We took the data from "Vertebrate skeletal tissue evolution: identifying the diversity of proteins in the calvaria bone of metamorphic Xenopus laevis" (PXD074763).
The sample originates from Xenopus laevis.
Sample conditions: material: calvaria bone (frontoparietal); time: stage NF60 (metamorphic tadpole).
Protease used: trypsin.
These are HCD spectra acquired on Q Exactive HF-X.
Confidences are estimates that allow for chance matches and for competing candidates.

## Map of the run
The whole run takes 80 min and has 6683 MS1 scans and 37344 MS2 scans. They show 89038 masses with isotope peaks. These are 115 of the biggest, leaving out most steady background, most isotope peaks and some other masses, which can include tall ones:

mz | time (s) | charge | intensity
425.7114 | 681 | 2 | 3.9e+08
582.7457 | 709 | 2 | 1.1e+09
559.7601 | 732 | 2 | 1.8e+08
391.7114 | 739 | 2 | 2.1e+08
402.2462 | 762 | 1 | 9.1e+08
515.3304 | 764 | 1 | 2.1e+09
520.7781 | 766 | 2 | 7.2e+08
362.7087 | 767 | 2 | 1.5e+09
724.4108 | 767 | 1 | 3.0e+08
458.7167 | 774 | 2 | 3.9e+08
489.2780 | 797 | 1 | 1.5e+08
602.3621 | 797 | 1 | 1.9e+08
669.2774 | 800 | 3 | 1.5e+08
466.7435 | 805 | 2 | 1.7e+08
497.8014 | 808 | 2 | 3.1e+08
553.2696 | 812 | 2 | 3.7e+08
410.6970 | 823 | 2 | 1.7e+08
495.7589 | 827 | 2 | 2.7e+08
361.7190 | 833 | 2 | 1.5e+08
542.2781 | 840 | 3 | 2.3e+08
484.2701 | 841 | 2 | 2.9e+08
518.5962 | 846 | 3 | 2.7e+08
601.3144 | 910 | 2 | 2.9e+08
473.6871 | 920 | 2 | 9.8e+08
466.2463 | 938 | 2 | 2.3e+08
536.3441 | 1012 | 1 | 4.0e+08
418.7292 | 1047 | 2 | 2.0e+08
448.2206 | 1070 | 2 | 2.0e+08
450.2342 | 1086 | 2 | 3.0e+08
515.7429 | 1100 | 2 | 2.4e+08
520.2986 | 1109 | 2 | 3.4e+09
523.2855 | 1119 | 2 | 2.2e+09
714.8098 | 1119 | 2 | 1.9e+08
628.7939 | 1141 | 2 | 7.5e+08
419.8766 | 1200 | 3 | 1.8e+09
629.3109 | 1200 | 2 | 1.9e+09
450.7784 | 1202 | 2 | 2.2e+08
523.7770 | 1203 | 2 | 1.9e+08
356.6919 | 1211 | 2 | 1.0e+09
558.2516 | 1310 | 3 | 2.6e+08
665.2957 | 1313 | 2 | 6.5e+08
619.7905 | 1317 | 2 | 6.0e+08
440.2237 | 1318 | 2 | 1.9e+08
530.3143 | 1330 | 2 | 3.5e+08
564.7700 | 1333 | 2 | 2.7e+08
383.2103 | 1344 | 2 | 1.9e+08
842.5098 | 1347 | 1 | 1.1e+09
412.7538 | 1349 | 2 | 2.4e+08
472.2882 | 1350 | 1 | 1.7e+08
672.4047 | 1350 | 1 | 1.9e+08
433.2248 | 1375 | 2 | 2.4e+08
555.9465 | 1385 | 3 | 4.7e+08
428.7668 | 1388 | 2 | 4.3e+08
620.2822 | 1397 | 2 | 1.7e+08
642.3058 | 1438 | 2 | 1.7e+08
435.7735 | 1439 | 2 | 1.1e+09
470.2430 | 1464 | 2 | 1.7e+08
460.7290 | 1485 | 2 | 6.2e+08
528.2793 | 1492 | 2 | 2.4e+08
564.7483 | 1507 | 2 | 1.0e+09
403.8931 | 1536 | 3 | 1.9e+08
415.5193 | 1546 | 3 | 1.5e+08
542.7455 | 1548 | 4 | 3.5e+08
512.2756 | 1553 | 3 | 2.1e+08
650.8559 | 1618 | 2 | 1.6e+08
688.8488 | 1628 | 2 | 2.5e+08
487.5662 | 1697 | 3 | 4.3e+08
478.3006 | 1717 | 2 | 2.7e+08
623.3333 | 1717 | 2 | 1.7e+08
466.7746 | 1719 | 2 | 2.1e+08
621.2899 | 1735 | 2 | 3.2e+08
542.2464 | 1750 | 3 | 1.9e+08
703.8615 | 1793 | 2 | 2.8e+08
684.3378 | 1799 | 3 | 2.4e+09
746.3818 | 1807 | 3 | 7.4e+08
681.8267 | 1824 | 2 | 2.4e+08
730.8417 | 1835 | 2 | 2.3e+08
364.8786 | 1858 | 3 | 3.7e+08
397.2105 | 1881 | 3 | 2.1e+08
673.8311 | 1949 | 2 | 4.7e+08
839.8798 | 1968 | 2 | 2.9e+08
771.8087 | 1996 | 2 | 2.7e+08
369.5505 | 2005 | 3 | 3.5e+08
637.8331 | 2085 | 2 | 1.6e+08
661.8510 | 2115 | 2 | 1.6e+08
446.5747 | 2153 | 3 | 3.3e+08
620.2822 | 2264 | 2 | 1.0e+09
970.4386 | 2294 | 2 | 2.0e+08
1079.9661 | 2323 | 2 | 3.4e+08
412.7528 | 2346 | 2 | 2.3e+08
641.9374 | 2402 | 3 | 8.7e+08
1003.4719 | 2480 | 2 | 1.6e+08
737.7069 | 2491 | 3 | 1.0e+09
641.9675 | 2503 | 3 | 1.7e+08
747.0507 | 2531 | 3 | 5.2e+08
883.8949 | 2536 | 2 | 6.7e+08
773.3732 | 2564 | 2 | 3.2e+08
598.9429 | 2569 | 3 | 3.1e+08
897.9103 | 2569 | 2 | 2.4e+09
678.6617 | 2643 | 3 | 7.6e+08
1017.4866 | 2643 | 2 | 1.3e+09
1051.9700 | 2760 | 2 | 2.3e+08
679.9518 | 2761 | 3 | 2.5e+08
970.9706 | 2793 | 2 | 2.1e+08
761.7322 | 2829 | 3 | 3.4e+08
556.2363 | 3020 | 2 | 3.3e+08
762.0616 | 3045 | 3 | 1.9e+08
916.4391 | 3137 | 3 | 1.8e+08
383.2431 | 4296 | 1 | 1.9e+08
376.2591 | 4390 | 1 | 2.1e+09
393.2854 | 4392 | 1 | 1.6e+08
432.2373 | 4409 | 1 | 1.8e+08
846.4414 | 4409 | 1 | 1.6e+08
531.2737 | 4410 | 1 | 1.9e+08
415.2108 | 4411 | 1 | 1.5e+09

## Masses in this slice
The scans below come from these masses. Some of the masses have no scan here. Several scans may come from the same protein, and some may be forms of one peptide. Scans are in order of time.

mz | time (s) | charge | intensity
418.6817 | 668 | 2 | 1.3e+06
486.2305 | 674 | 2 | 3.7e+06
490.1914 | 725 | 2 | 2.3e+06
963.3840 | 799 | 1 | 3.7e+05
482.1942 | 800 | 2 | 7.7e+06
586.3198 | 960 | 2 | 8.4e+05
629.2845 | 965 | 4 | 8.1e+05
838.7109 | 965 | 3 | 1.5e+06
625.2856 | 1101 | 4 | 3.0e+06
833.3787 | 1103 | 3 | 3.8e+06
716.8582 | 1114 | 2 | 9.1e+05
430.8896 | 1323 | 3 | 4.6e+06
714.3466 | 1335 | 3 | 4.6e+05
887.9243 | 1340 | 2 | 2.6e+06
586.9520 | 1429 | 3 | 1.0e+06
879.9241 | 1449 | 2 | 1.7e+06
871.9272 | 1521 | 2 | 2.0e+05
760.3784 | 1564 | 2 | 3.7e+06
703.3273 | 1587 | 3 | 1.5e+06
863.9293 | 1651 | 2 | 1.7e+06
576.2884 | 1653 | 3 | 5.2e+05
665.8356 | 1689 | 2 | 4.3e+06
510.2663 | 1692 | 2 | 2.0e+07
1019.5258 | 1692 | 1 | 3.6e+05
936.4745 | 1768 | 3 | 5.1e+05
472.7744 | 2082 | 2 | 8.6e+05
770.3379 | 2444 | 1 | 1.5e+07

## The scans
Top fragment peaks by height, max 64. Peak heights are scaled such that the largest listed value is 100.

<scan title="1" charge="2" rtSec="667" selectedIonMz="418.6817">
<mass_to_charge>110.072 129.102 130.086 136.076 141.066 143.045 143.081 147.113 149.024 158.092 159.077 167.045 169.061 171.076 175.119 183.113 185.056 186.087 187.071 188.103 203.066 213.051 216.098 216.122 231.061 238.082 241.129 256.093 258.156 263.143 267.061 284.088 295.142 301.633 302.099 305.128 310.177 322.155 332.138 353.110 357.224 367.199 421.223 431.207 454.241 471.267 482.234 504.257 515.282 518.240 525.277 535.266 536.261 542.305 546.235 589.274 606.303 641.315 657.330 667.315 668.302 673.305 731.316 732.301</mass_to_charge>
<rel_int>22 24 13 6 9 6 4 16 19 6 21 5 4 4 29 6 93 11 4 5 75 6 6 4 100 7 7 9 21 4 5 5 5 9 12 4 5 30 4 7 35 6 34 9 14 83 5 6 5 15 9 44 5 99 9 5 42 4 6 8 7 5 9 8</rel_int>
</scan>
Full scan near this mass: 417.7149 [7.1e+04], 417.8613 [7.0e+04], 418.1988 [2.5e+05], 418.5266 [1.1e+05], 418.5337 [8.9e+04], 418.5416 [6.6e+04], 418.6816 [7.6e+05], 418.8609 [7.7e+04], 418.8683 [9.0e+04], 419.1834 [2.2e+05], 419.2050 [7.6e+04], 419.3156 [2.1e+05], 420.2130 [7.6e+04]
Likeliest peptide: DDANVM(+15.99)R (prob. 99%)
Fragment annotation: 175.119 (y1) | 322.155 (y2) | 421.223 (y3) | 535.266 (y4) | 606.303 (y5) | 231.061 (b2) | 302.099 (b3) | 158.092 (y1-NH3) | 258.156 (y2-CH4SO) | 305.128 (y2-NH3) | 357.224 (y3-CH4SO) | 471.267 (y4-CH4SO) | 518.240 (y4-NH3) | 542.305 (y5-CH4SO) | 589.274 (y5-NH3) | 295.142 (y5-NH3^2+) | 657.330 (y6-CH4SO) | 213.051 (b2-H2O) | 284.088 (b3-H2O) | 203.066 (a2)

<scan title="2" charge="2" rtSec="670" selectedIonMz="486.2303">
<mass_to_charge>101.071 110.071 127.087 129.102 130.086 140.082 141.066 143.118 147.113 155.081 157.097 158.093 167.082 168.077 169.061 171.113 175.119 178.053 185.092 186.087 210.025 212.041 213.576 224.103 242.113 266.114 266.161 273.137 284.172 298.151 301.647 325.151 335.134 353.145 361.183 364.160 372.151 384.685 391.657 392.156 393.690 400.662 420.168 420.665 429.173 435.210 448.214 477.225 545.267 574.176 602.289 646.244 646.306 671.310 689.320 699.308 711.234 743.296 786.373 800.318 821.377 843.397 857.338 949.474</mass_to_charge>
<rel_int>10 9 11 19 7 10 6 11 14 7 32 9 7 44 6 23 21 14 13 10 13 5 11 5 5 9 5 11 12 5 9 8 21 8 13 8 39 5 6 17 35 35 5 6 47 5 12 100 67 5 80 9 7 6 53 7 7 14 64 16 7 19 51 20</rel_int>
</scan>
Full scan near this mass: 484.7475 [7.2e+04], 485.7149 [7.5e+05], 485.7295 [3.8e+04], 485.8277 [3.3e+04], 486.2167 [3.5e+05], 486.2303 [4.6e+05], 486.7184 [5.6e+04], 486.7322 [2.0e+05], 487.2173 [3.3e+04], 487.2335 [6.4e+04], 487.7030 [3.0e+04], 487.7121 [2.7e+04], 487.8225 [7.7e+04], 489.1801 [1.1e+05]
Likeliest peptide: QGPSGPSGER (prob. 99%)
Fragment annotation: 175.119 (y1) | 361.183 (y3) | 448.214 (y4) | 545.267 (y5) | 273.137 (y5^2+) | 602.289 (y6) | 301.647 (y6^2+) | 689.320 (y7) | 786.373 (y8) | 393.690 (y8^2+) | 843.397 (y9) | 186.087 (b2) | 671.310 (y7-H2O) | 384.685 (y8-H2O^2+) | 168.077 (b2-H2O) | 169.061 (b2-NH3) | 266.114 (b3-NH3) | 353.145 (b4-NH3) | 101.071 (a1) | 158.093 (a2) | 477.225 (precursor-H2O^2+) | 127.087 (internal GP-CO) | 155.081 (internal GP) | 157.097 (internal PS-CO) | 167.082 (internal PS-H2O) | 185.092 (internal PS) | 224.103 (internal GPS-H2O) | 242.113 (internal GPS)

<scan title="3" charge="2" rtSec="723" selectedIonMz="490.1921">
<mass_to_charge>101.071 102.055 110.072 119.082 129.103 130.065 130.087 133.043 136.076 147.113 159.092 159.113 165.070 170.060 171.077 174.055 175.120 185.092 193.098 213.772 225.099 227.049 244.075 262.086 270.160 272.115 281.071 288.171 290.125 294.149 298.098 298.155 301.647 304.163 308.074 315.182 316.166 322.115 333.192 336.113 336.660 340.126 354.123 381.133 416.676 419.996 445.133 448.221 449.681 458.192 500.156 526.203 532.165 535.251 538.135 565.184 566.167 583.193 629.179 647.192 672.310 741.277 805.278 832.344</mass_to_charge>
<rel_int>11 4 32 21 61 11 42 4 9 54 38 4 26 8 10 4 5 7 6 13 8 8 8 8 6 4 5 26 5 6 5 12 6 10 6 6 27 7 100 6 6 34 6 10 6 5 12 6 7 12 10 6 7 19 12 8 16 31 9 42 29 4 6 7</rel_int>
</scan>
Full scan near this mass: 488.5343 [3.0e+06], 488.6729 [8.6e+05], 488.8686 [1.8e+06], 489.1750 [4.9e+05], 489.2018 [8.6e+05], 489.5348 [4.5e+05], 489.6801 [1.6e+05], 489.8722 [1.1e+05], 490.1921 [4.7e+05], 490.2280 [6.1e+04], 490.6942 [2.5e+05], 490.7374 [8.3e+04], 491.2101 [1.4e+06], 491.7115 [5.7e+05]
Likeliest peptide: M(+15.99)C(+57.02)HSDWK (prob. 99%)
Fragment annotation: 147.113 (y1) | 333.192 (y2) | 448.221 (y3) | 535.251 (y4) | 672.310 (y5) | 336.660 (y5^2+) | 832.344 (y6) | 416.676 (y6^2+) | 308.074 (b2) | 445.133 (b3) | 532.165 (b4) | 647.192 (b5) | 129.103 (y1-H2O) | 130.087 (y1-NH3) | 315.182 (y2-H2O) | 316.166 (y2-NH3) | 244.075 (b2-CH4SO) | 381.133 (b3-CH4SO) | 583.193 (b5-CH4SO) | 629.179 (b5-H2O) | 458.192 (precursor-CH4SO^2+) | 225.099 (internal HS) | 298.098 (internal C(+57.02)H) | 322.115 (internal HSD-H2O) | 340.126 (internal HSD) | 500.156 (internal C(+57.02)HSD) | 526.203 (internal HSDW) | 110.072 (Imm-H) | 133.043 (Imm-C(cam)) | 159.092 (Imm-W)

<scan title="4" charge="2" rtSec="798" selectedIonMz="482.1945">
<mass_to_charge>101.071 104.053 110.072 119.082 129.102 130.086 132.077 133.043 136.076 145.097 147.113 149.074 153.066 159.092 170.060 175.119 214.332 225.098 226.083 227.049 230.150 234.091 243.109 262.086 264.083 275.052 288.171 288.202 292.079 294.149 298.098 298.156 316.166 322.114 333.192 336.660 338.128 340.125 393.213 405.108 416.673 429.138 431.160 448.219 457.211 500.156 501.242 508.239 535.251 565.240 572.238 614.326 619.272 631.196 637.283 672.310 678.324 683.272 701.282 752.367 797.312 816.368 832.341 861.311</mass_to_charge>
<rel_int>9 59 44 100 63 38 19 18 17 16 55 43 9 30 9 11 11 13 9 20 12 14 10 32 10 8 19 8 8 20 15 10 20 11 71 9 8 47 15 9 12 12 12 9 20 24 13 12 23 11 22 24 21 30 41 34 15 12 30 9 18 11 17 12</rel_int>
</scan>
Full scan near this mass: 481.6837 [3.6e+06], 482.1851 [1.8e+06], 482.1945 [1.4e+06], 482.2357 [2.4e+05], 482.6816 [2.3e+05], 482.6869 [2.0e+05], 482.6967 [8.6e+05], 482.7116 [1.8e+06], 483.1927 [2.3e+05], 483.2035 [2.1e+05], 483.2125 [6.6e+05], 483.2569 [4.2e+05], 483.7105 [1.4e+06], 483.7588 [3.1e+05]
Compared with scan 3, this peptide measures about 16.00 Da lighter. The peaks in common include that scan's y1, y2, y3, y4, y5, y5^2+, y6 and y6^2+. Moved by the same mass: that scan's b2 to 292.079, b3 to 429.138, b5 to 631.196.
Likeliest peptide: MC(+57.02)HSDWK (prob. 99%)
Fragment annotation: 147.113 (y1) | 333.192 (y2) | 448.219 (y3) | 535.251 (y4) | 672.310 (y5) | 336.660 (y5^2+) | 832.341 (y6) | 416.673 (y6^2+) | 292.079 (b2) | 429.138 (b3) | 631.196 (b5) | 129.102 (y1-H2O) | 130.086 (y1-NH3) | 316.166 (y2-NH3) | 264.083 (a2) | 322.114 (internal HSD-H2O) | 340.125 (internal HSD) | 500.156 (internal C(+57.02)HSD) | 104.053 (Imm-M) | 110.072 (Imm-H) | 133.043 (Imm-C(cam)) | 159.092 (Imm-W)
Probable co-eluting peptide: TC(+57.02)EDYM(+15.99)K (2+, m/z 481.68): 262.086 (b2) | 294.149 (y2) | 457.211 (y3) | 572.238 (y4) | 701.282 (y5) | 861.311 (y6)

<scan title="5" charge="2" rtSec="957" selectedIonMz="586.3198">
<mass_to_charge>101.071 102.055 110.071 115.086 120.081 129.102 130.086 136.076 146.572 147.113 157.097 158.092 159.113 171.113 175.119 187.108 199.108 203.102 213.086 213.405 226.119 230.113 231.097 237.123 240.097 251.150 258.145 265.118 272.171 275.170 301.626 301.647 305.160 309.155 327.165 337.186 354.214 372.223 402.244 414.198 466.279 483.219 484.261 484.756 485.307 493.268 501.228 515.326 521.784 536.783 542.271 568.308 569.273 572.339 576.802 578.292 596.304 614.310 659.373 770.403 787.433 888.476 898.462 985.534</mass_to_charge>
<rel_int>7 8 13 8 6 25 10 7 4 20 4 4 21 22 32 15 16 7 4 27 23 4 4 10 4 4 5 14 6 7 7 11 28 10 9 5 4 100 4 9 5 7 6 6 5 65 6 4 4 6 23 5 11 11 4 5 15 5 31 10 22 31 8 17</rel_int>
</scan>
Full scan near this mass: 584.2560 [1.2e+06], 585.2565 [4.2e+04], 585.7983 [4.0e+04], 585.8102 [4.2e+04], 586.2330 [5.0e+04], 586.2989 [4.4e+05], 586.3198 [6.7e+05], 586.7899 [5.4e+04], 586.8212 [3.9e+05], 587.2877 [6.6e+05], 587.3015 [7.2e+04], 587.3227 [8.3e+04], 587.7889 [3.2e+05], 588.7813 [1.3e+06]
Likeliest peptide: VSPTQSSIPQK (prob. 99%)
Fragment annotation: 147.113 (y1) | 275.170 (y2) | 372.223 (y3) | 485.307 (y4) | 572.339 (y5) | 659.373 (y6) | 787.433 (y7) | 888.476 (y8) | 985.534 (y9) | 493.268 (y9^2+) | 536.783 (y10^2+) | 187.108 (b2) | 129.102 (y1-H2O) | 130.086 (y1-NH3) | 258.145 (y2-NH3) | 354.214 (y3-H2O) | 770.403 (y7-NH3) | 484.261 (y9-H2O^2+) | 484.756 (y9-NH3^2+) | 159.113 (a2) | 171.113 (internal PT-CO) | 199.108 (internal PT) | 226.119 (internal PQ) | 230.113 (internal TQ) | 309.155 (internal PTQ-H2O) | 327.165 (internal PTQ) | 414.198 (internal SPTQ) | 501.228 (internal PTQSS) | 614.310 (internal PTQSSI) | 101.071 (Imm-Q)

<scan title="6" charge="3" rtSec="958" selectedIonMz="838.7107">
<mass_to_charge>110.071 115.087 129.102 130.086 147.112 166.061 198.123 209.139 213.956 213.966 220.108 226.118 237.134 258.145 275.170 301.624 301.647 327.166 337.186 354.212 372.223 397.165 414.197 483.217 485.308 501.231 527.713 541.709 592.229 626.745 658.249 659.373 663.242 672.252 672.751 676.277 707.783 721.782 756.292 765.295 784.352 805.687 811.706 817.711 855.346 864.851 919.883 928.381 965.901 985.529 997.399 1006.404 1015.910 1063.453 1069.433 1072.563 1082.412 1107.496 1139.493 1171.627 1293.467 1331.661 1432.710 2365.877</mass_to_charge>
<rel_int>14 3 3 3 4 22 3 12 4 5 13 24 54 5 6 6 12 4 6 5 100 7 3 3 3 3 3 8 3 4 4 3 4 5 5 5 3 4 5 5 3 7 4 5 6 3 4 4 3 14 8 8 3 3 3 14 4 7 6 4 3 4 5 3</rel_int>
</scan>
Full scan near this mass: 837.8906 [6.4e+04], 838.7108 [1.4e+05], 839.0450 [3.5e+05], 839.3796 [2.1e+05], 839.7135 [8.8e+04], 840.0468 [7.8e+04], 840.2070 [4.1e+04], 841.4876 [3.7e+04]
Compared with scan 5, this peptide measures about 1342.49 Da heavier. The peaks in common include that scan's y1, y2, y3, y4, y6 and y9.
Likeliest peptide: VHC(+57.02)NM(+15.99)ETGHTC(+57.02)VSPTQSSIPQK (prob. 99%)
Fragment annotation: 147.112 (y1) | 275.170 (y2) | 372.223 (y3) | 485.308 (y4) | 659.373 (y6) | 985.529 (y9) | 1072.563 (y10) | 1171.627 (y11) | 1331.661 (y12) | 1432.710 (y13) | 1139.493 (y20^2+) | 805.687 (y21^3+) | 237.134 (b2) | 397.165 (b3) | 658.249 (b5) | 1082.412 (b9) | 541.709 (b9^2+) | 592.229 (b10^2+) | 672.252 (b11^2+) | 721.782 (b12^2+) | 765.295 (b13^2+) | 928.381 (b16^2+) | 129.102 (y1-H2O) | 130.086 (y1-NH3) | 258.145 (y2-NH3) | 354.212 (y3-H2O) | 1107.496 (y20-CH4SO^2+) | 663.242 (b11-H2O^2+) | 756.292 (b13-H2O^2+) | 855.346 (b15-H2O^2+) | 1006.404 (b18-H2O^2+) | 209.139 (a2) | 198.123 (internal PQ-CO) | 226.118 (internal PQ) | 327.166 (internal PTQ) | 414.197 (internal SPTQ) | 501.231 (internal PTQSS) | 110.071 (Imm-H) | 672.751 (b11^2+ isotope)

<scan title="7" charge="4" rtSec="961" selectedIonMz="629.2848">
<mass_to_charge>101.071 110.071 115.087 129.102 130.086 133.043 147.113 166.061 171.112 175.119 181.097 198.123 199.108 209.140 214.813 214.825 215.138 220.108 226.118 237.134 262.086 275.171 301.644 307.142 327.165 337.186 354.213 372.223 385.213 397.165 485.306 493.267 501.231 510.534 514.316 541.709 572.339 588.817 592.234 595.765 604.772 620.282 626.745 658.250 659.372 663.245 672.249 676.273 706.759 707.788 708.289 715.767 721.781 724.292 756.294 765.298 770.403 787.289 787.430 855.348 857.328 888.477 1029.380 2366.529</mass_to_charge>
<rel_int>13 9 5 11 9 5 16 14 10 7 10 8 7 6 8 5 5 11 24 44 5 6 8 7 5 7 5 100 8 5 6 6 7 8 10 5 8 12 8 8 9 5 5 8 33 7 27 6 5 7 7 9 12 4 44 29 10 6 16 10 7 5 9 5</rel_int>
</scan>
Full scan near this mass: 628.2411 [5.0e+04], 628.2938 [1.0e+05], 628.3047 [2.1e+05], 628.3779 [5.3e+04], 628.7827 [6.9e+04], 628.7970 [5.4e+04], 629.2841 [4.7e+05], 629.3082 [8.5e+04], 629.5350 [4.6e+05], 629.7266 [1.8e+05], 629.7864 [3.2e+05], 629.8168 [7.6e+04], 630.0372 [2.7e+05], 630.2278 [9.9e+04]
Same neutral mass as scan 6, in a different charge state and at about the same time. Recurring here: scan 6's b11^2+, b12^2+, b13^2+, y1, y2, y3, y4 and y6.
Likeliest peptide: VHC(+57.02)NM(+15.99)ETGHTC(+57.02)VSPTQSSIPQK (prob. 99%)
Fragment annotation: 147.113 (y1) | 275.171 (y2) | 372.223 (y3) | 485.306 (y4) | 572.339 (y5) | 659.372 (y6) | 787.430 (y7) | 888.477 (y8) | 493.267 (y9^2+) | 237.134 (b2) | 397.165 (b3) | 787.289 (b6) | 541.709 (b9^2+) | 592.234 (b10^2+) | 672.249 (b11^2+) | 721.781 (b12^2+) | 765.298 (b13^2+) | 510.534 (b13^3+) | 129.102 (y1-H2O) | 130.086 (y1-NH3) | 354.213 (y3-H2O) | 770.403 (y7-NH3) | 385.213 (y7-H2O^2+) | 663.245 (b11-H2O^2+) | 756.294 (b13-H2O^2+) | 855.348 (b15-H2O^2+) | 209.140 (a2) | 171.112 (internal PT-CO) | 181.097 (internal PT-H2O) | 198.123 (internal PQ-CO) | 199.108 (internal PT) | 226.118 (internal PQ) | 262.086 (internal NM(+15.99)) | 327.165 (internal PTQ) | 501.231 (internal PTQSS) | 101.071 (Imm-Q) | 110.071 (Imm-H) | 133.043 (Imm-C(cam))

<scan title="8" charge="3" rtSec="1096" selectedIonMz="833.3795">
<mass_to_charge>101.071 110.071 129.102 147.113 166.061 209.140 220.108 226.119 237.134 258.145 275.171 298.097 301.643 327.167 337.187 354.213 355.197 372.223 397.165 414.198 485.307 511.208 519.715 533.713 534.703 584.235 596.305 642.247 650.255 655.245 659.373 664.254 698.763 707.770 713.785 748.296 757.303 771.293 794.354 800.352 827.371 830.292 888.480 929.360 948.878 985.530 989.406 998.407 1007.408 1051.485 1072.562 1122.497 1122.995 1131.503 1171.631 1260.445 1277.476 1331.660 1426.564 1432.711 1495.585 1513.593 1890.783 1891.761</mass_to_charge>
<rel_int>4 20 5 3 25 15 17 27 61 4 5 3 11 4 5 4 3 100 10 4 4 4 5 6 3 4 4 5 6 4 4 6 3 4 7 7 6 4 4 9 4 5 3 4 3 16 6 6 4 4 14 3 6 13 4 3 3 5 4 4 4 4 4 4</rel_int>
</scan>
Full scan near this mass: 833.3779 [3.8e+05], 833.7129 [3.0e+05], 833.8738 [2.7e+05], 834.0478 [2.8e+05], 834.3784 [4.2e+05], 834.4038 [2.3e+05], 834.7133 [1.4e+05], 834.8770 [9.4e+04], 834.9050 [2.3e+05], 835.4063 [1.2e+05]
Against scan 7, this peptide measures about 15.99 Da lighter. The peaks in common include scan 7's b2, b3, y1, y2, y3, y4, y6 and y8. Shifted by that mass, divided by the ion's charge: scan 7's b6 to 771.293, b9^2+ to 533.713, b10^2+ to 584.235, b11^2+ to 664.254, b12^2+ to 713.785.
Likeliest peptide: VHC(+57.02)NMETGHTC(+57.02)VSPTQSSIPQK (prob. 99%)
Fragment annotation: 147.113 (y1) | 275.171 (y2) | 372.223 (y3) | 485.307 (y4) | 659.373 (y6) | 888.480 (y8) | 985.530 (y9) | 1072.562 (y10) | 1171.631 (y11) | 1331.660 (y12) | 1432.711 (y13) | 1051.485 (y19^2+) | 1131.503 (y20^2+) | 800.352 (y21^3+) | 237.134 (b2) | 397.165 (b3) | 511.208 (b4) | 642.247 (b5) | 771.293 (b6) | 929.360 (b8) | 533.713 (b9^2+) | 584.235 (b10^2+) | 664.254 (b11^2+) | 1426.564 (b12) | 713.785 (b12^2+) | 1513.593 (b13) | 757.303 (b13^2+) | 1007.408 (b18^2+) | 129.102 (y1-H2O) | 258.145 (y2-NH3) | 354.213 (y3-H2O) | 355.197 (y3-NH3) | 1122.497 (y20-H2O^2+) | 1122.995 (y20-NH3^2+) | 655.245 (b11-H2O^2+) | 1495.585 (b13-H2O) | 748.296 (b13-H2O^2+) | 998.407 (b18-H2O^2+) | 209.140 (a2) | 827.371 (precursor-H2O^3+) | 226.119 (internal PQ) | 298.097 (internal HC(+57.02)) | 327.167 (internal PTQ) | 414.198 (internal SPTQ) | 101.071 (Imm-Q) | 110.071 (Imm-H)

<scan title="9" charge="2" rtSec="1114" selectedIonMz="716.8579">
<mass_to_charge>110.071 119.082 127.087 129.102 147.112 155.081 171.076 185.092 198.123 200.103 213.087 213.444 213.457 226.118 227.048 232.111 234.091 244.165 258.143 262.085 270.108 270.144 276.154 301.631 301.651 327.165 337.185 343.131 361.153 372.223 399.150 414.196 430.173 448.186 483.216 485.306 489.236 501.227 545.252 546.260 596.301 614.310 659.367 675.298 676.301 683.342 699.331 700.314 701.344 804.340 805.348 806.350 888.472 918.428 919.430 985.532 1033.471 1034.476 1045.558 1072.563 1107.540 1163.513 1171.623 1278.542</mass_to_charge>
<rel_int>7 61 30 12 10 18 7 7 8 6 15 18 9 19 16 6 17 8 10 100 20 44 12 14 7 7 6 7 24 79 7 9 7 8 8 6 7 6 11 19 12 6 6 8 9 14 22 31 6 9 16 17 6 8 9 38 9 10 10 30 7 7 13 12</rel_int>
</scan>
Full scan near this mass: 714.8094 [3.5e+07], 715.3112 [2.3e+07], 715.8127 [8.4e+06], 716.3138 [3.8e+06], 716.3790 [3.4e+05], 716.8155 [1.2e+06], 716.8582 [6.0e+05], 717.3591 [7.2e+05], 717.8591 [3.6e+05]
Compared with scan 5, the neutral mass is about 261.08 Da heavier. Recurring here: scan 5's y1, y3, y4, y6, y8 and y9. Shifted by that mass: that scan's b2 to 448.186 (b4 here).
Likeliest peptide: TC(+57.02)VSPTQSSIPQK (prob. 99%)
Fragment annotation: 147.112 (y1) | 372.223 (y3) | 485.306 (y4) | 659.367 (y6) | 888.472 (y8) | 985.532 (y9) | 1072.563 (y10) | 1171.623 (y11) | 262.085 (b2) | 361.153 (b3) | 448.186 (b4) | 129.102 (y1-H2O) | 258.143 (y2-NH3) | 430.173 (b4-H2O) | 234.091 (a2) | 327.165 (internal PTQ) | 414.196 (internal SPTQ) | 501.227 (internal PTQSS) | 614.310 (internal PTQSSI)

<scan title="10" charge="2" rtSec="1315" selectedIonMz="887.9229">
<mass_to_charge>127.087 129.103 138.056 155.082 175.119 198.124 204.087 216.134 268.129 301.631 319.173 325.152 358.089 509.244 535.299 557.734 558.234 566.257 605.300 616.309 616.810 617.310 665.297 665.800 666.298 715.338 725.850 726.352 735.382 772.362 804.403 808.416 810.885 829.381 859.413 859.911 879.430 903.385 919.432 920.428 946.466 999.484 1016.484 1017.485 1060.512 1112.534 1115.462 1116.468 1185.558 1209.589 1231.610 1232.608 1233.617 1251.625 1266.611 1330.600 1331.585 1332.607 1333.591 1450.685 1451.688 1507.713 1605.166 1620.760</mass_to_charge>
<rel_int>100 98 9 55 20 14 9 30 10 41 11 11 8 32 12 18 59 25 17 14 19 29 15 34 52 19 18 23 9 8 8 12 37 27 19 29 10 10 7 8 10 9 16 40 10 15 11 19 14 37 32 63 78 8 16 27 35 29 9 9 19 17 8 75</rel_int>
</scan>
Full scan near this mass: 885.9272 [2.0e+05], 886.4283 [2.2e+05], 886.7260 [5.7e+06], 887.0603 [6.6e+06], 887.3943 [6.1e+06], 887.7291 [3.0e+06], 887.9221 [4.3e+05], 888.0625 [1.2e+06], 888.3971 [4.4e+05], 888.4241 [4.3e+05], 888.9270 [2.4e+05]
Likeliest peptide: GPP(+15.99)GPSGPP(+15.99)GLGGPP(+15.99)GESGR (prob. 70%)
Fragment annotation: 175.119 (y1) | 319.173 (y3) | 715.338 (y7) | 772.362 (y8) | 829.381 (y9) | 999.484 (y11) | 1112.534 (y12) | 1209.589 (y13) | 605.300 (y13^2+) | 1266.611 (y14) | 1450.685 (y16) | 725.850 (y16^2+) | 1507.713 (y17) | 1620.760 (y18) | 810.885 (y18^2+) | 859.413 (y19^2+) | 155.082 (b2) | 268.129 (b3) | 325.152 (b4) | 566.257 (b7) | 946.466 (b11) | 1060.512 (b13) | 127.087 (a2) | 726.352 (y16^2+ isotope) | 859.911 (y19^2+ isotope)

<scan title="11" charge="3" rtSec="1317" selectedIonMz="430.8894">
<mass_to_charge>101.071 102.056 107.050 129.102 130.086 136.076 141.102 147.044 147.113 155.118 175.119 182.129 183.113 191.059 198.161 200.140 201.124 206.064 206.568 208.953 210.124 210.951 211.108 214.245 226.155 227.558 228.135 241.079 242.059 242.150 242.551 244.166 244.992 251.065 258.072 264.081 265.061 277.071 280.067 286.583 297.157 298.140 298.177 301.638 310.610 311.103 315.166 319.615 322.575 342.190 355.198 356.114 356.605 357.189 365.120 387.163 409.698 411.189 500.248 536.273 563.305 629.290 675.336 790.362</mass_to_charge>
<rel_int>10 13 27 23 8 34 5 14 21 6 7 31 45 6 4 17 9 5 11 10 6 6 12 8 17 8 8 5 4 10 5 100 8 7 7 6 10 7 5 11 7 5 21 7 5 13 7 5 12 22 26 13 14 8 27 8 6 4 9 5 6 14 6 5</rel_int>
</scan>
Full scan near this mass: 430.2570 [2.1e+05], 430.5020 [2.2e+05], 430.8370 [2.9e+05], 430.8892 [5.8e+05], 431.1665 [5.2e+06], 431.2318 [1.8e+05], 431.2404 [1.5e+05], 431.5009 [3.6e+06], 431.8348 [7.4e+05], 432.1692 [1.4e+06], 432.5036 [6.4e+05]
Likeliest peptide: DRDLEVDSTLK (prob. 90%)
Fragment annotation: 147.113 (y1) | 563.305 (y5) | 387.163 (b3) | 500.248 (b4) | 629.290 (b5) | 129.102 (y1-H2O) | 130.086 (y1-NH3) | 102.056 (Imm-E)

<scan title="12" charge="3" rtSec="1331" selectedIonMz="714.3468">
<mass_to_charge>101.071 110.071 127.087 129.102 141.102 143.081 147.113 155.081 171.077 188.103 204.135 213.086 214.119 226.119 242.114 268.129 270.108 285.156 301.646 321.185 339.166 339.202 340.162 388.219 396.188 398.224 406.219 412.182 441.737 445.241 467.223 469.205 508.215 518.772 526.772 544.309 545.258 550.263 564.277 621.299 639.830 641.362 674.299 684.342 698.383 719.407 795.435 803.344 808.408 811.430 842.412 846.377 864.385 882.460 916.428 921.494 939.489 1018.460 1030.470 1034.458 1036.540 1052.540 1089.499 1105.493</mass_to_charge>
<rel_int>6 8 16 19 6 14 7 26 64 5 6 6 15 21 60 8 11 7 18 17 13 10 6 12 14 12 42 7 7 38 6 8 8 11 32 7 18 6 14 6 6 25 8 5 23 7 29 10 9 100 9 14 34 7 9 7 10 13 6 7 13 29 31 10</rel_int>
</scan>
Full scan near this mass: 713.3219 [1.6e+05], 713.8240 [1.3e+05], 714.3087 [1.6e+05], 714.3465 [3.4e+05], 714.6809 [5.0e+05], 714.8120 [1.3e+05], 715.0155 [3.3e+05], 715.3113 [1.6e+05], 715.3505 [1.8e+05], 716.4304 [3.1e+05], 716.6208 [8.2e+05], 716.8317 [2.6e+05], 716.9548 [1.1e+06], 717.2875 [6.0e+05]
Likeliest peptide: GEGGPAGPP(+15.99)GAPGAP(+15.99)GAP(+15.99)GPVGPSGK (prob. 55%); GEGGPAGPP(+15.99)GAP(+15.99)GAPGAP(+15.99)GPVGPSGK (prob. 10%)
The doubt is over which residue is modified.
Fragment annotation (best match): 147.113 (y1) | 204.135 (y2) | 388.219 (y4) | 445.241 (y5) | 544.309 (y6) | 641.362 (y7) | 321.185 (y7^2+) | 698.383 (y8) | 811.430 (y9) | 406.219 (y9^2+) | 882.460 (y10) | 441.737 (y10^2+) | 939.489 (y11) | 1052.540 (y12) | 526.772 (y12^2+) | 808.408 (y19^2+) | 469.205 (b6) | 864.385 (b11) | 1018.460 (b13) | 1089.499 (b14) | 129.102 (y1-H2O) | 214.119 (y5-H2O^2+) | 508.215 (b7-H2O) | 846.377 (b11-H2O) | 127.087 (internal GP-CO) | 143.081 (internal P(+15.99)G-CO) | 155.081 (internal GP) | 171.077 (internal P(+15.99)G) | 226.119 (internal GPA) | 242.114 (internal P(+15.99)GA) | 268.129 (internal GPP(+15.99)) | 339.166 (internal AGPP(+15.99)) | 396.188 (internal P(+15.99)GAPG) | 412.182 (internal P(+15.99)GAP(+15.99)G) | 467.223 (internal P(+15.99)GAPGA)

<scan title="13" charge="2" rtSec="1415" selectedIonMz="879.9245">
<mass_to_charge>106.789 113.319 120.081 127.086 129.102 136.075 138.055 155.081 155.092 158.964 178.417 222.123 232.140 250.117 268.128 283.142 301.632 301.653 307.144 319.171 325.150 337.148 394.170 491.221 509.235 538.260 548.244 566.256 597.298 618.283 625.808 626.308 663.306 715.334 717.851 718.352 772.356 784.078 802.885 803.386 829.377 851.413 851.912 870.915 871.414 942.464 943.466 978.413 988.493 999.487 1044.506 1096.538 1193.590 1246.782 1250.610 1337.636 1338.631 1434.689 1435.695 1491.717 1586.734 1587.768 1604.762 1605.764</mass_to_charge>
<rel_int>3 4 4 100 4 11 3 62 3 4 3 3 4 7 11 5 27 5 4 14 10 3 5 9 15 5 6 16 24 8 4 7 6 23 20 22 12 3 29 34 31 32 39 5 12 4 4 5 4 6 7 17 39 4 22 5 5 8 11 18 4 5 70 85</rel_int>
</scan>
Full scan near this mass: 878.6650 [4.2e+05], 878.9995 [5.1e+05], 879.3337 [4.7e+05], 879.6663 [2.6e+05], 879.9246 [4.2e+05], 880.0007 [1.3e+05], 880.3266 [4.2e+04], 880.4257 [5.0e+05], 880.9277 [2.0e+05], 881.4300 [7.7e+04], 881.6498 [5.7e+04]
Likeliest peptide: GPP(+15.99)GPSGPPGLGGPP(+15.99)GESGR (prob. 75%)
Fragment annotation: 232.140 (y2) | 319.171 (y3) | 618.283 (y6) | 715.334 (y7) | 772.356 (y8) | 829.377 (y9) | 942.464 (y10) | 999.487 (y11) | 1096.538 (y12) | 1193.590 (y13) | 597.298 (y13^2+) | 1250.610 (y14) | 625.808 (y14^2+) | 1337.636 (y15) | 1434.689 (y16) | 717.851 (y16^2+) | 1491.717 (y17) | 1604.762 (y18) | 802.885 (y18^2+) | 851.413 (y19^2+) | 155.081 (b2) | 268.128 (b3) | 325.150 (b4) | 509.235 (b6) | 566.256 (b7) | 663.306 (b8) | 1044.506 (b13) | 250.117 (b3-H2O) | 491.221 (b6-H2O) | 548.244 (b7-H2O) | 127.086 (a2) | 538.260 (a7) | 870.915 (precursor-H2O^2+) | 871.414 (precursor-NH3^2+) | 718.352 (y16^2+ isotope) | 803.386 (y18^2+ isotope) | 851.912 (y19^2+ isotope) | 943.466 (y10 isotope) | 1338.631 (y15 isotope) | 1435.695 (y16 isotope) | 1605.764 (y18 isotope)

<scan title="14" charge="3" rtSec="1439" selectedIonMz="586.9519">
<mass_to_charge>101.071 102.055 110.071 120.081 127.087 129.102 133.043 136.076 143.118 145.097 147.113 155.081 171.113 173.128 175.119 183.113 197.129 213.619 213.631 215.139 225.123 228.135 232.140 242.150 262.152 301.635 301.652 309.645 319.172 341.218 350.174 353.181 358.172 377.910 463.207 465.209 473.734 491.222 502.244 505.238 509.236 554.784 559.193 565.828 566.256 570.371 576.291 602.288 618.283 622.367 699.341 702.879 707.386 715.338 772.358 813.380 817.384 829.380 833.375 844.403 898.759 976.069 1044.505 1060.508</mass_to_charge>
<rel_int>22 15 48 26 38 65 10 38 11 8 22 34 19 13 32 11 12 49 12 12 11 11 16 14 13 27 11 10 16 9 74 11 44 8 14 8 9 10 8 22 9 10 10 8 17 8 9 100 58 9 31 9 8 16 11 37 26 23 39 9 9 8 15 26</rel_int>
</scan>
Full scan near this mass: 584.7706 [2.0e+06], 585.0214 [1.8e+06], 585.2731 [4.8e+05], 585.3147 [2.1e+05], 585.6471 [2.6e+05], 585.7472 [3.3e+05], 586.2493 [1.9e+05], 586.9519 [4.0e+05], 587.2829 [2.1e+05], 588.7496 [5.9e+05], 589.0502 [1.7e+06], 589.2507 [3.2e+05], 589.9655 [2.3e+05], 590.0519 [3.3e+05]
Likeliest peptide: GPP(+15.99)GPSGPPGLGGPP(+15.99)GESGR (prob. 55%); GPP(+15.99)GPSGPP(+15.99)GLGGPPGESGR (prob. 10%)
The doubt is over which residue is modified.
Fragment annotation (best match): 175.119 (y1) | 232.140 (y2) | 319.172 (y3) | 505.238 (y5) | 618.283 (y6) | 309.645 (y6^2+) | 715.338 (y7) | 358.172 (y7^2+) | 772.358 (y8) | 829.380 (y9) | 155.081 (b2) | 509.236 (b6) | 566.256 (b7) | 817.384 (b10) | 1044.505 (b13) | 491.222 (b6-H2O) | 127.087 (a2) | 228.135 (internal GLG) | 102.055 (Imm-E)

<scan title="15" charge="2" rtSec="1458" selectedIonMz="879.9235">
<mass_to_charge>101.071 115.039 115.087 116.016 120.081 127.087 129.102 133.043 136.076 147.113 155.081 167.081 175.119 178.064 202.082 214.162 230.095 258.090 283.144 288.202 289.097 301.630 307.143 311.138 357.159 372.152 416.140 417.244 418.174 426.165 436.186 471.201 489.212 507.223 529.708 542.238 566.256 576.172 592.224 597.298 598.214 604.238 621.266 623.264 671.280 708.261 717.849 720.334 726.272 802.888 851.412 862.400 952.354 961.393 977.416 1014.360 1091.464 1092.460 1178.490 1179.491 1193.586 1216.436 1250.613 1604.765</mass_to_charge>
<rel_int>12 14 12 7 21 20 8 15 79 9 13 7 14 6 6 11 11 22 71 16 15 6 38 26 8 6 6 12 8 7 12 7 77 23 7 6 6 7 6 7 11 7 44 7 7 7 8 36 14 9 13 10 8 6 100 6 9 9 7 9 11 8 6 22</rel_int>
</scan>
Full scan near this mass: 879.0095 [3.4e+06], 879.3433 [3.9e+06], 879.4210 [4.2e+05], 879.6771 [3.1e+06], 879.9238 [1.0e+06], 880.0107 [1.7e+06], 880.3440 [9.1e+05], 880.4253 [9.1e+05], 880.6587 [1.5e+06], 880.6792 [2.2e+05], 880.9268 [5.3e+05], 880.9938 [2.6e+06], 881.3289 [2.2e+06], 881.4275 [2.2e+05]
Likeliest peptide: GPP(+15.99)GPSGPP(+15.99)GLGGPPGESGR (prob. 20%); GPP(+15.99)GPSGPPGLGGPP(+15.99)GESGR (prob. 20%)
The doubt is over which residue is modified.
Fragment annotation (best match): 175.119 (y1) | 1193.586 (y13) | 597.298 (y13^2+) | 1250.613 (y14) | 717.849 (y16^2+) | 1604.765 (y18) | 802.888 (y18^2+) | 851.412 (y19^2+) | 155.081 (b2) | 566.256 (b7) | 307.143 (b4-H2O) | 127.087 (a2)

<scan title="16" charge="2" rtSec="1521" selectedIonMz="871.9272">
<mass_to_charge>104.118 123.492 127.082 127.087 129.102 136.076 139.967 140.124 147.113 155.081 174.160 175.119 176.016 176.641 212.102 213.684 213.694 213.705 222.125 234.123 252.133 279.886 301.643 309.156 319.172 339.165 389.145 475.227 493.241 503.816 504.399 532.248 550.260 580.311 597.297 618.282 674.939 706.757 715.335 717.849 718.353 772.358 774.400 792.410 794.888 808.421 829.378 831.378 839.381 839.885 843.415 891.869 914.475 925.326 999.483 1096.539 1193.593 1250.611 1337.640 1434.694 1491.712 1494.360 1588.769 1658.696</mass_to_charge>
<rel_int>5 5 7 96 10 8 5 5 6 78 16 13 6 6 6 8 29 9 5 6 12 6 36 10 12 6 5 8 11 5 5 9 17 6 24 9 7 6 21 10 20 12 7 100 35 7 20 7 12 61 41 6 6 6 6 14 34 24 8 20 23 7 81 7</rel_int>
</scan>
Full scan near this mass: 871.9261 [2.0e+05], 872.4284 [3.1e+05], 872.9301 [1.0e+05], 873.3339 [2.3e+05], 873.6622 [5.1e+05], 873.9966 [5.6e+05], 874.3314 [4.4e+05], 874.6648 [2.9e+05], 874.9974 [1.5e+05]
Likeliest peptide: GPPGPSGPPGLGGPP(+15.99)GESGR (prob. 70%)
Fragment annotation: 175.119 (y1) | 319.172 (y3) | 618.282 (y6) | 715.335 (y7) | 772.358 (y8) | 829.378 (y9) | 999.483 (y11) | 1096.539 (y12) | 1193.593 (y13) | 597.297 (y13^2+) | 1250.611 (y14) | 1337.640 (y15) | 1434.694 (y16) | 717.849 (y16^2+) | 1491.712 (y17) | 1588.769 (y18) | 794.888 (y18^2+) | 843.415 (y19^2+) | 155.081 (b2) | 252.133 (b3) | 309.156 (b4) | 493.241 (b6) | 550.260 (b7) | 914.475 (b11) | 234.123 (b3-H2O) | 475.227 (b6-H2O) | 532.248 (b7-H2O) | 127.087 (a2) | 212.102 (internal GGP) | 339.165 (internal PGPS)

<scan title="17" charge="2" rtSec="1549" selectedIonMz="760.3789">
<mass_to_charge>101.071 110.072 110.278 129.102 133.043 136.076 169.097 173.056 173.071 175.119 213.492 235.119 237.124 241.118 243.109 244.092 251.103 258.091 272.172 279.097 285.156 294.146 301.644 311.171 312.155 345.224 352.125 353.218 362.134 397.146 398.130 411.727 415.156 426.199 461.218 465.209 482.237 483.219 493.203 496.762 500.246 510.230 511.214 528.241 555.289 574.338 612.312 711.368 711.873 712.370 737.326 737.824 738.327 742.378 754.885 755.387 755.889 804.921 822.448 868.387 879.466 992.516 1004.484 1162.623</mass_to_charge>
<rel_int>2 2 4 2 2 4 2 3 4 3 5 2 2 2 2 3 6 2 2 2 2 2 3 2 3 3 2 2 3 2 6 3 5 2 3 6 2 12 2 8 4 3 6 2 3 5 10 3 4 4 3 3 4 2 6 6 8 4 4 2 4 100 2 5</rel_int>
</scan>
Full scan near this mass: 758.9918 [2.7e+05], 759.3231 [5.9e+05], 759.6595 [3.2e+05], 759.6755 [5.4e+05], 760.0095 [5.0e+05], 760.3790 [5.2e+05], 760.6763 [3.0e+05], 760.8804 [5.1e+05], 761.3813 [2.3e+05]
Likeliest peptide: DGANGLP(+15.99)GPIGP(+15.99)P(+15.99)GPR (prob. 70%); DGANGLP(+15.99)GPIGPP(+15.99)GP(+15.99)R (prob. 5%)
The doubt is over which residue is modified.
Fragment annotation (best match): 175.119 (y1) | 272.172 (y2) | 555.289 (y5) | 612.312 (y6) | 822.448 (y8) | 411.727 (y8^2+) | 879.466 (y9) | 992.516 (y10) | 496.762 (y10^2+) | 1162.623 (y12) | 173.056 (b2) | 244.092 (b3) | 415.156 (b5) | 528.241 (b6) | 397.146 (b5-H2O) | 398.130 (b5-NH3) | 510.230 (b6-H2O) | 511.214 (b6-NH3) | 500.246 (a6) | 243.109 (internal GAN) | 285.156 (internal NGL)

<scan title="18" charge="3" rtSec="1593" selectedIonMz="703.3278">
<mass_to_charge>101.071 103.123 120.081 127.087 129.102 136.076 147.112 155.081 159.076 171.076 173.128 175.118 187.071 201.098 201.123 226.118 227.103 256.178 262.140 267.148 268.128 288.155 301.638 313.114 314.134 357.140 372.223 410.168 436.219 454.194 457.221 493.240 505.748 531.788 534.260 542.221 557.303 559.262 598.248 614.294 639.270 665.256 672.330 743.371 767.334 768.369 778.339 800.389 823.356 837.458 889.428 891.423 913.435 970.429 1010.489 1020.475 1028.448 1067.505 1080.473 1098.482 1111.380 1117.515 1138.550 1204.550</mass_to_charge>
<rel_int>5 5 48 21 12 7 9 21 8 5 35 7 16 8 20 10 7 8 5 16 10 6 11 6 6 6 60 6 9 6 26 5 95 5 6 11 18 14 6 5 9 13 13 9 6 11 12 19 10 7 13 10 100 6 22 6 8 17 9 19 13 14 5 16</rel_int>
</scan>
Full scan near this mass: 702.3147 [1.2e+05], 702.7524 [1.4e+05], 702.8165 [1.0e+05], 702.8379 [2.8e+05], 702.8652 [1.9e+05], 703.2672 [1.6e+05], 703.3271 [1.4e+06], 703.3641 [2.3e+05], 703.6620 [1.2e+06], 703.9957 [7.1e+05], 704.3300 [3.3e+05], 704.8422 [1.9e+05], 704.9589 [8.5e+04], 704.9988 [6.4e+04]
Likeliest peptide: GESGPP(+15.99)GPAGFAGPP(+15.99)GADGQPGAK (prob. 70%)
Fragment annotation: 147.112 (y1) | 372.223 (y4) | 557.303 (y6) | 672.330 (y7) | 743.371 (y8) | 800.389 (y9) | 913.435 (y10) | 457.221 (y10^2+) | 1010.489 (y11) | 505.748 (y11^2+) | 1067.505 (y12) | 534.260 (y12^2+) | 1138.550 (y13) | 889.428 (y20^2+) | 187.071 (b2) | 598.248 (b7) | 823.356 (b10) | 970.429 (b11) | 1098.482 (b13) | 129.102 (y1-H2O) | 201.123 (y2-NH3) | 313.114 (b4-H2O) | 410.168 (b5-H2O) | 1080.473 (b13-H2O) | 159.076 (a2) | 127.087 (internal GP-CO) | 155.081 (internal GP) | 171.076 (internal P(+15.99)G) | 226.118 (internal QP) | 268.128 (internal GPP(+15.99)) | 357.140 (internal P(+15.99)GAD) | 436.219 (internal PP(+15.99)GPA) | 454.194 (internal PP(+15.99)GAD) | 493.240 (internal PP(+15.99)GPAG) | 542.221 (internal P(+15.99)GADGQ) | 101.071 (Imm-Q) | 120.081 (Imm-F)

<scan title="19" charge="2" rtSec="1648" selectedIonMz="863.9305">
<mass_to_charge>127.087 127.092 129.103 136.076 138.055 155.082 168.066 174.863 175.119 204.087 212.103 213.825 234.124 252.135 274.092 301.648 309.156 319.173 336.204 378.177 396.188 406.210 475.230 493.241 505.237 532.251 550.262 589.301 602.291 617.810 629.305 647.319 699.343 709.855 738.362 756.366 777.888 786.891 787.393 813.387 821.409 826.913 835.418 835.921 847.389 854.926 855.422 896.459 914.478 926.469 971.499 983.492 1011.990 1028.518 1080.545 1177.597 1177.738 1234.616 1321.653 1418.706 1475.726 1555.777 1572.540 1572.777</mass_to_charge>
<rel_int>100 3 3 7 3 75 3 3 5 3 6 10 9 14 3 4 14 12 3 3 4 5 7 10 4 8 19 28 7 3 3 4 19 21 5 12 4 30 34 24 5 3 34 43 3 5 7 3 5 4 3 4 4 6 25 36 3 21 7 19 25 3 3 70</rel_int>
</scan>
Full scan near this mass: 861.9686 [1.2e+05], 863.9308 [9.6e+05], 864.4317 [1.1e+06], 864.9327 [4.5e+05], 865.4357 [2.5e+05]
Likeliest peptide: GPPGPSGPPGLGGPPGESGR (prob. 99%)
Fragment annotation: 175.119 (y1) | 319.173 (y3) | 505.237 (y5) | 602.291 (y6) | 699.343 (y7) | 756.366 (y8) | 813.387 (y9) | 926.469 (y10) | 983.492 (y11) | 1080.545 (y12) | 1177.597 (y13) | 589.301 (y13^2+) | 1234.616 (y14) | 617.810 (y14^2+) | 1321.653 (y15) | 1418.706 (y16) | 709.855 (y16^2+) | 1475.726 (y17) | 738.362 (y17^2+) | 1572.777 (y18) | 786.891 (y18^2+) | 835.418 (y19^2+) | 155.082 (b2) | 252.135 (b3) | 309.156 (b4) | 406.210 (b5) | 493.241 (b6) | 550.262 (b7) | 647.319 (b8) | 914.478 (b11) | 971.499 (b12) | 1028.518 (b13) | 777.888 (y18-H2O^2+) | 826.913 (y19-NH3^2+) | 234.124 (b3-H2O) | 475.230 (b6-H2O) | 532.251 (b7-H2O) | 629.305 (b8-H2O) | 896.459 (b11-H2O) | 127.087 (a2) | 854.926 (precursor-H2O^2+) | 855.422 (precursor-NH3^2+) | 212.103 (internal GGP) | 396.188 (internal PGPSG) | 787.393 (y18^2+ isotope) | 835.921 (y19^2+ isotope)

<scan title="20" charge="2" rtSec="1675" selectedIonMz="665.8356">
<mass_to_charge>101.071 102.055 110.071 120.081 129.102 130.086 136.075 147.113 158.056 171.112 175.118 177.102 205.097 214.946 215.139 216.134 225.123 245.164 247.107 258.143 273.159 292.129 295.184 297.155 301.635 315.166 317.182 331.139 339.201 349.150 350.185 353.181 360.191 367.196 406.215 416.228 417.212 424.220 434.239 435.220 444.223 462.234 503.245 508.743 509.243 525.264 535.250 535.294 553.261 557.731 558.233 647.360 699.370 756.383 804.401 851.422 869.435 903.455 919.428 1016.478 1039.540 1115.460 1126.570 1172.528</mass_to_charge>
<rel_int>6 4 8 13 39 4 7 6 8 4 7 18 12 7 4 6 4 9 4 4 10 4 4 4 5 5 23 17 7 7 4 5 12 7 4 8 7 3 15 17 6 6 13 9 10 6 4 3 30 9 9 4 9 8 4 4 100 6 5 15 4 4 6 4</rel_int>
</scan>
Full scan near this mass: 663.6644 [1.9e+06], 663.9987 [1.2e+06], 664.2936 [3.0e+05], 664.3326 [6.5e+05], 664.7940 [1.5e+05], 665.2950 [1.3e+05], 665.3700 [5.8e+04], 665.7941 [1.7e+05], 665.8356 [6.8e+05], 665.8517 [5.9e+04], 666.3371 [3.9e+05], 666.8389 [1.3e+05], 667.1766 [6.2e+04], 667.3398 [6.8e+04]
Likeliest peptide: GFSGLP(+15.99)GPVGEP(+15.99)GK (prob. 75%)
Fragment annotation: 147.113 (y1) | 317.182 (y3) | 503.245 (y5) | 699.370 (y7) | 350.185 (y7^2+) | 756.383 (y8) | 869.435 (y9) | 435.220 (y9^2+) | 1039.540 (y11) | 1126.570 (y12) | 205.097 (b2) | 292.129 (b3) | 349.150 (b4) | 462.234 (b5) | 129.102 (y1-H2O) | 130.086 (y1-NH3) | 851.422 (y9-H2O) | 331.139 (b4-H2O) | 444.223 (b5-H2O) | 177.102 (a2) | 434.239 (a5) | 171.112 (internal GL) | 258.143 (internal SGL) | 367.196 (internal P(+15.99)GPV) | 424.220 (internal P(+15.99)GPVG) | 553.261 (internal P(+15.99)GPVGE) | 102.055 (Imm-E) | 120.081 (Imm-F)

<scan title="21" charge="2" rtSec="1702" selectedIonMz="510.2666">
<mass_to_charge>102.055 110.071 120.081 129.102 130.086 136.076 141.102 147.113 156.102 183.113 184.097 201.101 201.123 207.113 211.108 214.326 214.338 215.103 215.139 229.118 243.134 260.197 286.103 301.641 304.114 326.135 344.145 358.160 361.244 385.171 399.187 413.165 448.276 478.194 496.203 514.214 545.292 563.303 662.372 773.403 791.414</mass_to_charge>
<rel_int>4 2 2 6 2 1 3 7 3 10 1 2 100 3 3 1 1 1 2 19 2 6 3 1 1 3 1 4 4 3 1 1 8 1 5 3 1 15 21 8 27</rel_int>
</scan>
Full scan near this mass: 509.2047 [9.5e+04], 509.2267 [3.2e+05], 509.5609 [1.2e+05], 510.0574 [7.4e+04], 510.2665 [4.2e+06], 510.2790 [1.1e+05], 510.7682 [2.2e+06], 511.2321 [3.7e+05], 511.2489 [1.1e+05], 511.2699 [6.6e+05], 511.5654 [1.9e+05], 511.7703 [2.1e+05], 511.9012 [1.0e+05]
Relative to scan 11, the neutral mass is about 271.13 Da lighter. Shared peaks include that scan's y1 and y5. Moved by the same mass: that scan's b4 to 229.118 (b2 here), b5 to 358.160 (b3 here).
Likeliest peptide: DLEVDSTLK (prob. 99%)
Fragment annotation: 147.113 (y1) | 260.197 (y2) | 361.244 (y3) | 448.276 (y4) | 563.303 (y5) | 662.372 (y6) | 791.414 (y7) | 229.118 (b2) | 358.160 (b3) | 129.102 (y1-H2O) | 130.086 (y1-NH3) | 545.292 (y5-H2O) | 773.403 (y7-H2O) | 211.108 (b2-H2O) | 201.123 (a2) | 215.103 (internal VD) | 215.139 (internal TL) | 243.134 (internal LE) | 286.103 (internal DST-H2O) | 304.114 (internal DST) | 326.135 (internal EVD-H2O) | 344.145 (internal EVD) | 102.055 (Imm-E)

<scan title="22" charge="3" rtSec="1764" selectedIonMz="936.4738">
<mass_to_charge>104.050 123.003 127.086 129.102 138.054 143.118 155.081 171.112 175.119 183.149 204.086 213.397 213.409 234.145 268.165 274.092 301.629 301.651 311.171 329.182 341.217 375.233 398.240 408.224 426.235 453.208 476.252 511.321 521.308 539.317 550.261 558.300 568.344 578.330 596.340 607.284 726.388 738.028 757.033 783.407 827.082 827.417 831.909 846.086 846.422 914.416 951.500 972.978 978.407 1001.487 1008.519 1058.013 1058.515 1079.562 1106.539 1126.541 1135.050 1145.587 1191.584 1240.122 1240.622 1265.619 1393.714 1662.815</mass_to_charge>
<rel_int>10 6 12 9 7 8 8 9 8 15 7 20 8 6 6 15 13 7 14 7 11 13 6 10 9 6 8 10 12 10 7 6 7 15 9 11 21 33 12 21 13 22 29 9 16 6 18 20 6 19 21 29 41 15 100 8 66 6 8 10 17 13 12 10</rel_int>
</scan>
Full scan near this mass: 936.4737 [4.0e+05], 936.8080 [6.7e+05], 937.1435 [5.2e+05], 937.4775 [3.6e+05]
Likeliest peptide: GLTGPIGPPGPGGAPGDKGEAGPAGPSGPTGAR (prob. 90%)
Fragment annotation: 175.119 (y1) | 558.300 (y6) | 1058.013 (y25^2+) | 1106.539 (y26^2+) | 1135.050 (y27^2+) | 1191.584 (y28^2+) | 1240.122 (y29^2+) | 846.086 (y30^3+) | 171.112 (b2) | 329.182 (b4) | 426.235 (b5) | 539.317 (b6) | 596.340 (b7) | 1126.541 (y27-NH3^2+) | 311.171 (b4-H2O) | 408.224 (b5-H2O) | 521.308 (b6-H2O) | 578.330 (b7-H2O) | 783.407 (b19-H2O^2+) | 143.118 (a2) | 398.240 (a5) | 511.321 (a6) | 568.344 (a7) | 268.165 (internal GPI) | 846.422 (y30^3+ isotope) | 1058.515 (y25^2+ isotope) | 1240.622 (y29^2+ isotope)

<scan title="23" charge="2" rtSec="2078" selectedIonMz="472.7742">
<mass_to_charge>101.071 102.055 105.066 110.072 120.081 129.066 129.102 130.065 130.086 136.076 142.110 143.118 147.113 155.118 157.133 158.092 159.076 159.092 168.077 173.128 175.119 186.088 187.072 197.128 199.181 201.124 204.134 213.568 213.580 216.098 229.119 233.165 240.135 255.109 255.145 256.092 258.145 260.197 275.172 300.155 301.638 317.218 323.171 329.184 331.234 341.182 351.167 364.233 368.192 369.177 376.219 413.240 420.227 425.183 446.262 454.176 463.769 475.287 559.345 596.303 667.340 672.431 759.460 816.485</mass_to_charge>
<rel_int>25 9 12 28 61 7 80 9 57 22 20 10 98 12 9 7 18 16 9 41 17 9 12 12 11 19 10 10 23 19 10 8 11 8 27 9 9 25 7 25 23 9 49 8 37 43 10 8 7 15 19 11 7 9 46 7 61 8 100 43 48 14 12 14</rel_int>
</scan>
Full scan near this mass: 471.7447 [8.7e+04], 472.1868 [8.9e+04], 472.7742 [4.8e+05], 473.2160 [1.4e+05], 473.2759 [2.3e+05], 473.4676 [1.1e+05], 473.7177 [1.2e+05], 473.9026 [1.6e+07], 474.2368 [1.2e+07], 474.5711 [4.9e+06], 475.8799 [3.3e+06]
Likeliest peptide: QGSILDAIK (prob. 99%)
Fragment annotation: 147.113 (y1) | 260.197 (y2) | 331.234 (y3) | 446.262 (y4) | 559.345 (y5) | 672.431 (y6) | 759.460 (y7) | 816.485 (y8) | 186.088 (b2) | 129.102 (y1-H2O) | 130.086 (y1-NH3) | 168.077 (b2-H2O) | 255.109 (b3-H2O) | 256.092 (b3-NH3) | 368.192 (b4-H2O) | 369.177 (b4-NH3) | 596.303 (b6-H2O) | 667.340 (b7-H2O) | 101.071 (a1) | 158.092 (a2) | 463.769 (precursor-H2O^2+) | 159.076 (internal DA-CO) | 173.128 (internal SI-CO) | 187.072 (internal DA) | 201.124 (internal SI) | 229.119 (internal LD) | 240.135 (internal GSI-H2O) | 258.145 (internal GSI) | 300.155 (internal LDA) | 413.240 (internal ILDA)

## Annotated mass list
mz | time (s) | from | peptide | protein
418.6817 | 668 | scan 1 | DDANVM(+15.99)R | col1a1.L
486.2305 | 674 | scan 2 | QGPSGPSGER | col1a1.L
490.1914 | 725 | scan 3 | M(+15.99)C(+57.02)HSDWK | col1a1.L
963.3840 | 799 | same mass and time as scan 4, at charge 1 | MC(+57.02)HSDWK | col1a1.L
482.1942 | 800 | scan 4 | MC(+57.02)HSDWK | col1a1.L
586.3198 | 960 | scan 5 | VSPTQSSIPQK | col1a1.L
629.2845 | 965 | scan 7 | VHC(+57.02)NM(+15.99)ETGHTC(+57.02)VSPTQSSIPQK | col1a1.L
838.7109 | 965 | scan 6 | VHC(+57.02)NM(+15.99)ETGHTC(+57.02)VSPTQSSIPQK | col1a1.L
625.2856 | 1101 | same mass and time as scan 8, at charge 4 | VHC(+57.02)NMETGHTC(+57.02)VSPTQSSIPQK | col1a1.L
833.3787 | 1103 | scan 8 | VHC(+57.02)NMETGHTC(+57.02)VSPTQSSIPQK | col1a1.L
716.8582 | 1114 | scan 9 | TC(+57.02)VSPTQSSIPQK | col1a1.L
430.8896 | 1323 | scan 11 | DRDLEVDSTLK | col1a1.L
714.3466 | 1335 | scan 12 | GEGGPAGPP(+15.99)GAPGAP(+15.99)GAP(+15.99)GPVGPSGK (uncertain) | col1a1.L, if the peptide is right
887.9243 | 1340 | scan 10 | GPP(+15.99)GPSGPP(+15.99)GLGGPP(+15.99)GESGR (uncertain) | col1a1.L, if the peptide is right
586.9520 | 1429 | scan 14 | GPP(+15.99)GPSGPPGLGGPP(+15.99)GESGR (uncertain) | col1a1.L, if the peptide is right
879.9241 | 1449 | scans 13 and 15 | GPP(+15.99)GPSGPPGLGGPP(+15.99)GESGR (uncertain) | col1a1.L, if the peptide is right
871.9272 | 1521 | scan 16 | GPPGPSGPPGLGGPP(+15.99)GESGR (uncertain) | col1a1.L, if the peptide is right
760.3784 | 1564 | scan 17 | DGANGLP(+15.99)GPIGP(+15.99)P(+15.99)GPR (uncertain) | col1a1.L, if the peptide is right
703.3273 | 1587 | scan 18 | GESGPP(+15.99)GPAGFAGPP(+15.99)GADGQPGAK (uncertain) | col1a1.L, if the peptide is right
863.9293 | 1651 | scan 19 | GPPGPSGPPGLGGPPGESGR | col1a1.L
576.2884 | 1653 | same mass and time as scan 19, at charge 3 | GPPGPSGPPGLGGPPGESGR | col1a1.L
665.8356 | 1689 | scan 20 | GFSGLP(+15.99)GPVGEP(+15.99)GK (uncertain) | col1a1.L, if the peptide is right
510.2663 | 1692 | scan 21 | DLEVDSTLK | col1a1.L
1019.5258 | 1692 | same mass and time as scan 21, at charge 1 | DLEVDSTLK | col1a1.L
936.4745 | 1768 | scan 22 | GLTGPIGPPGPGGAPGDKGEAGPAGPSGPTGAR | col1a1.L
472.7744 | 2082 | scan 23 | QGSILDAIK | col1a1.L
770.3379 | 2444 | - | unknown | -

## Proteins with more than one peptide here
- Scans 1, 2, 3, 4, 5, 6, 7, 8, 9, 11, 19, 21, 22 and 23: 11 peptides of Collagen alpha-1(II) chain (col1a1.L, A0A1L8ESC0). These scans cover residues 750-782, 971-1000, 1204-1221, 1249-1255 and 1265-1295 of its 1449 residues. Scans 10, 12, 13, 14, 15, 16, 17, 18 and 20 may belong here too.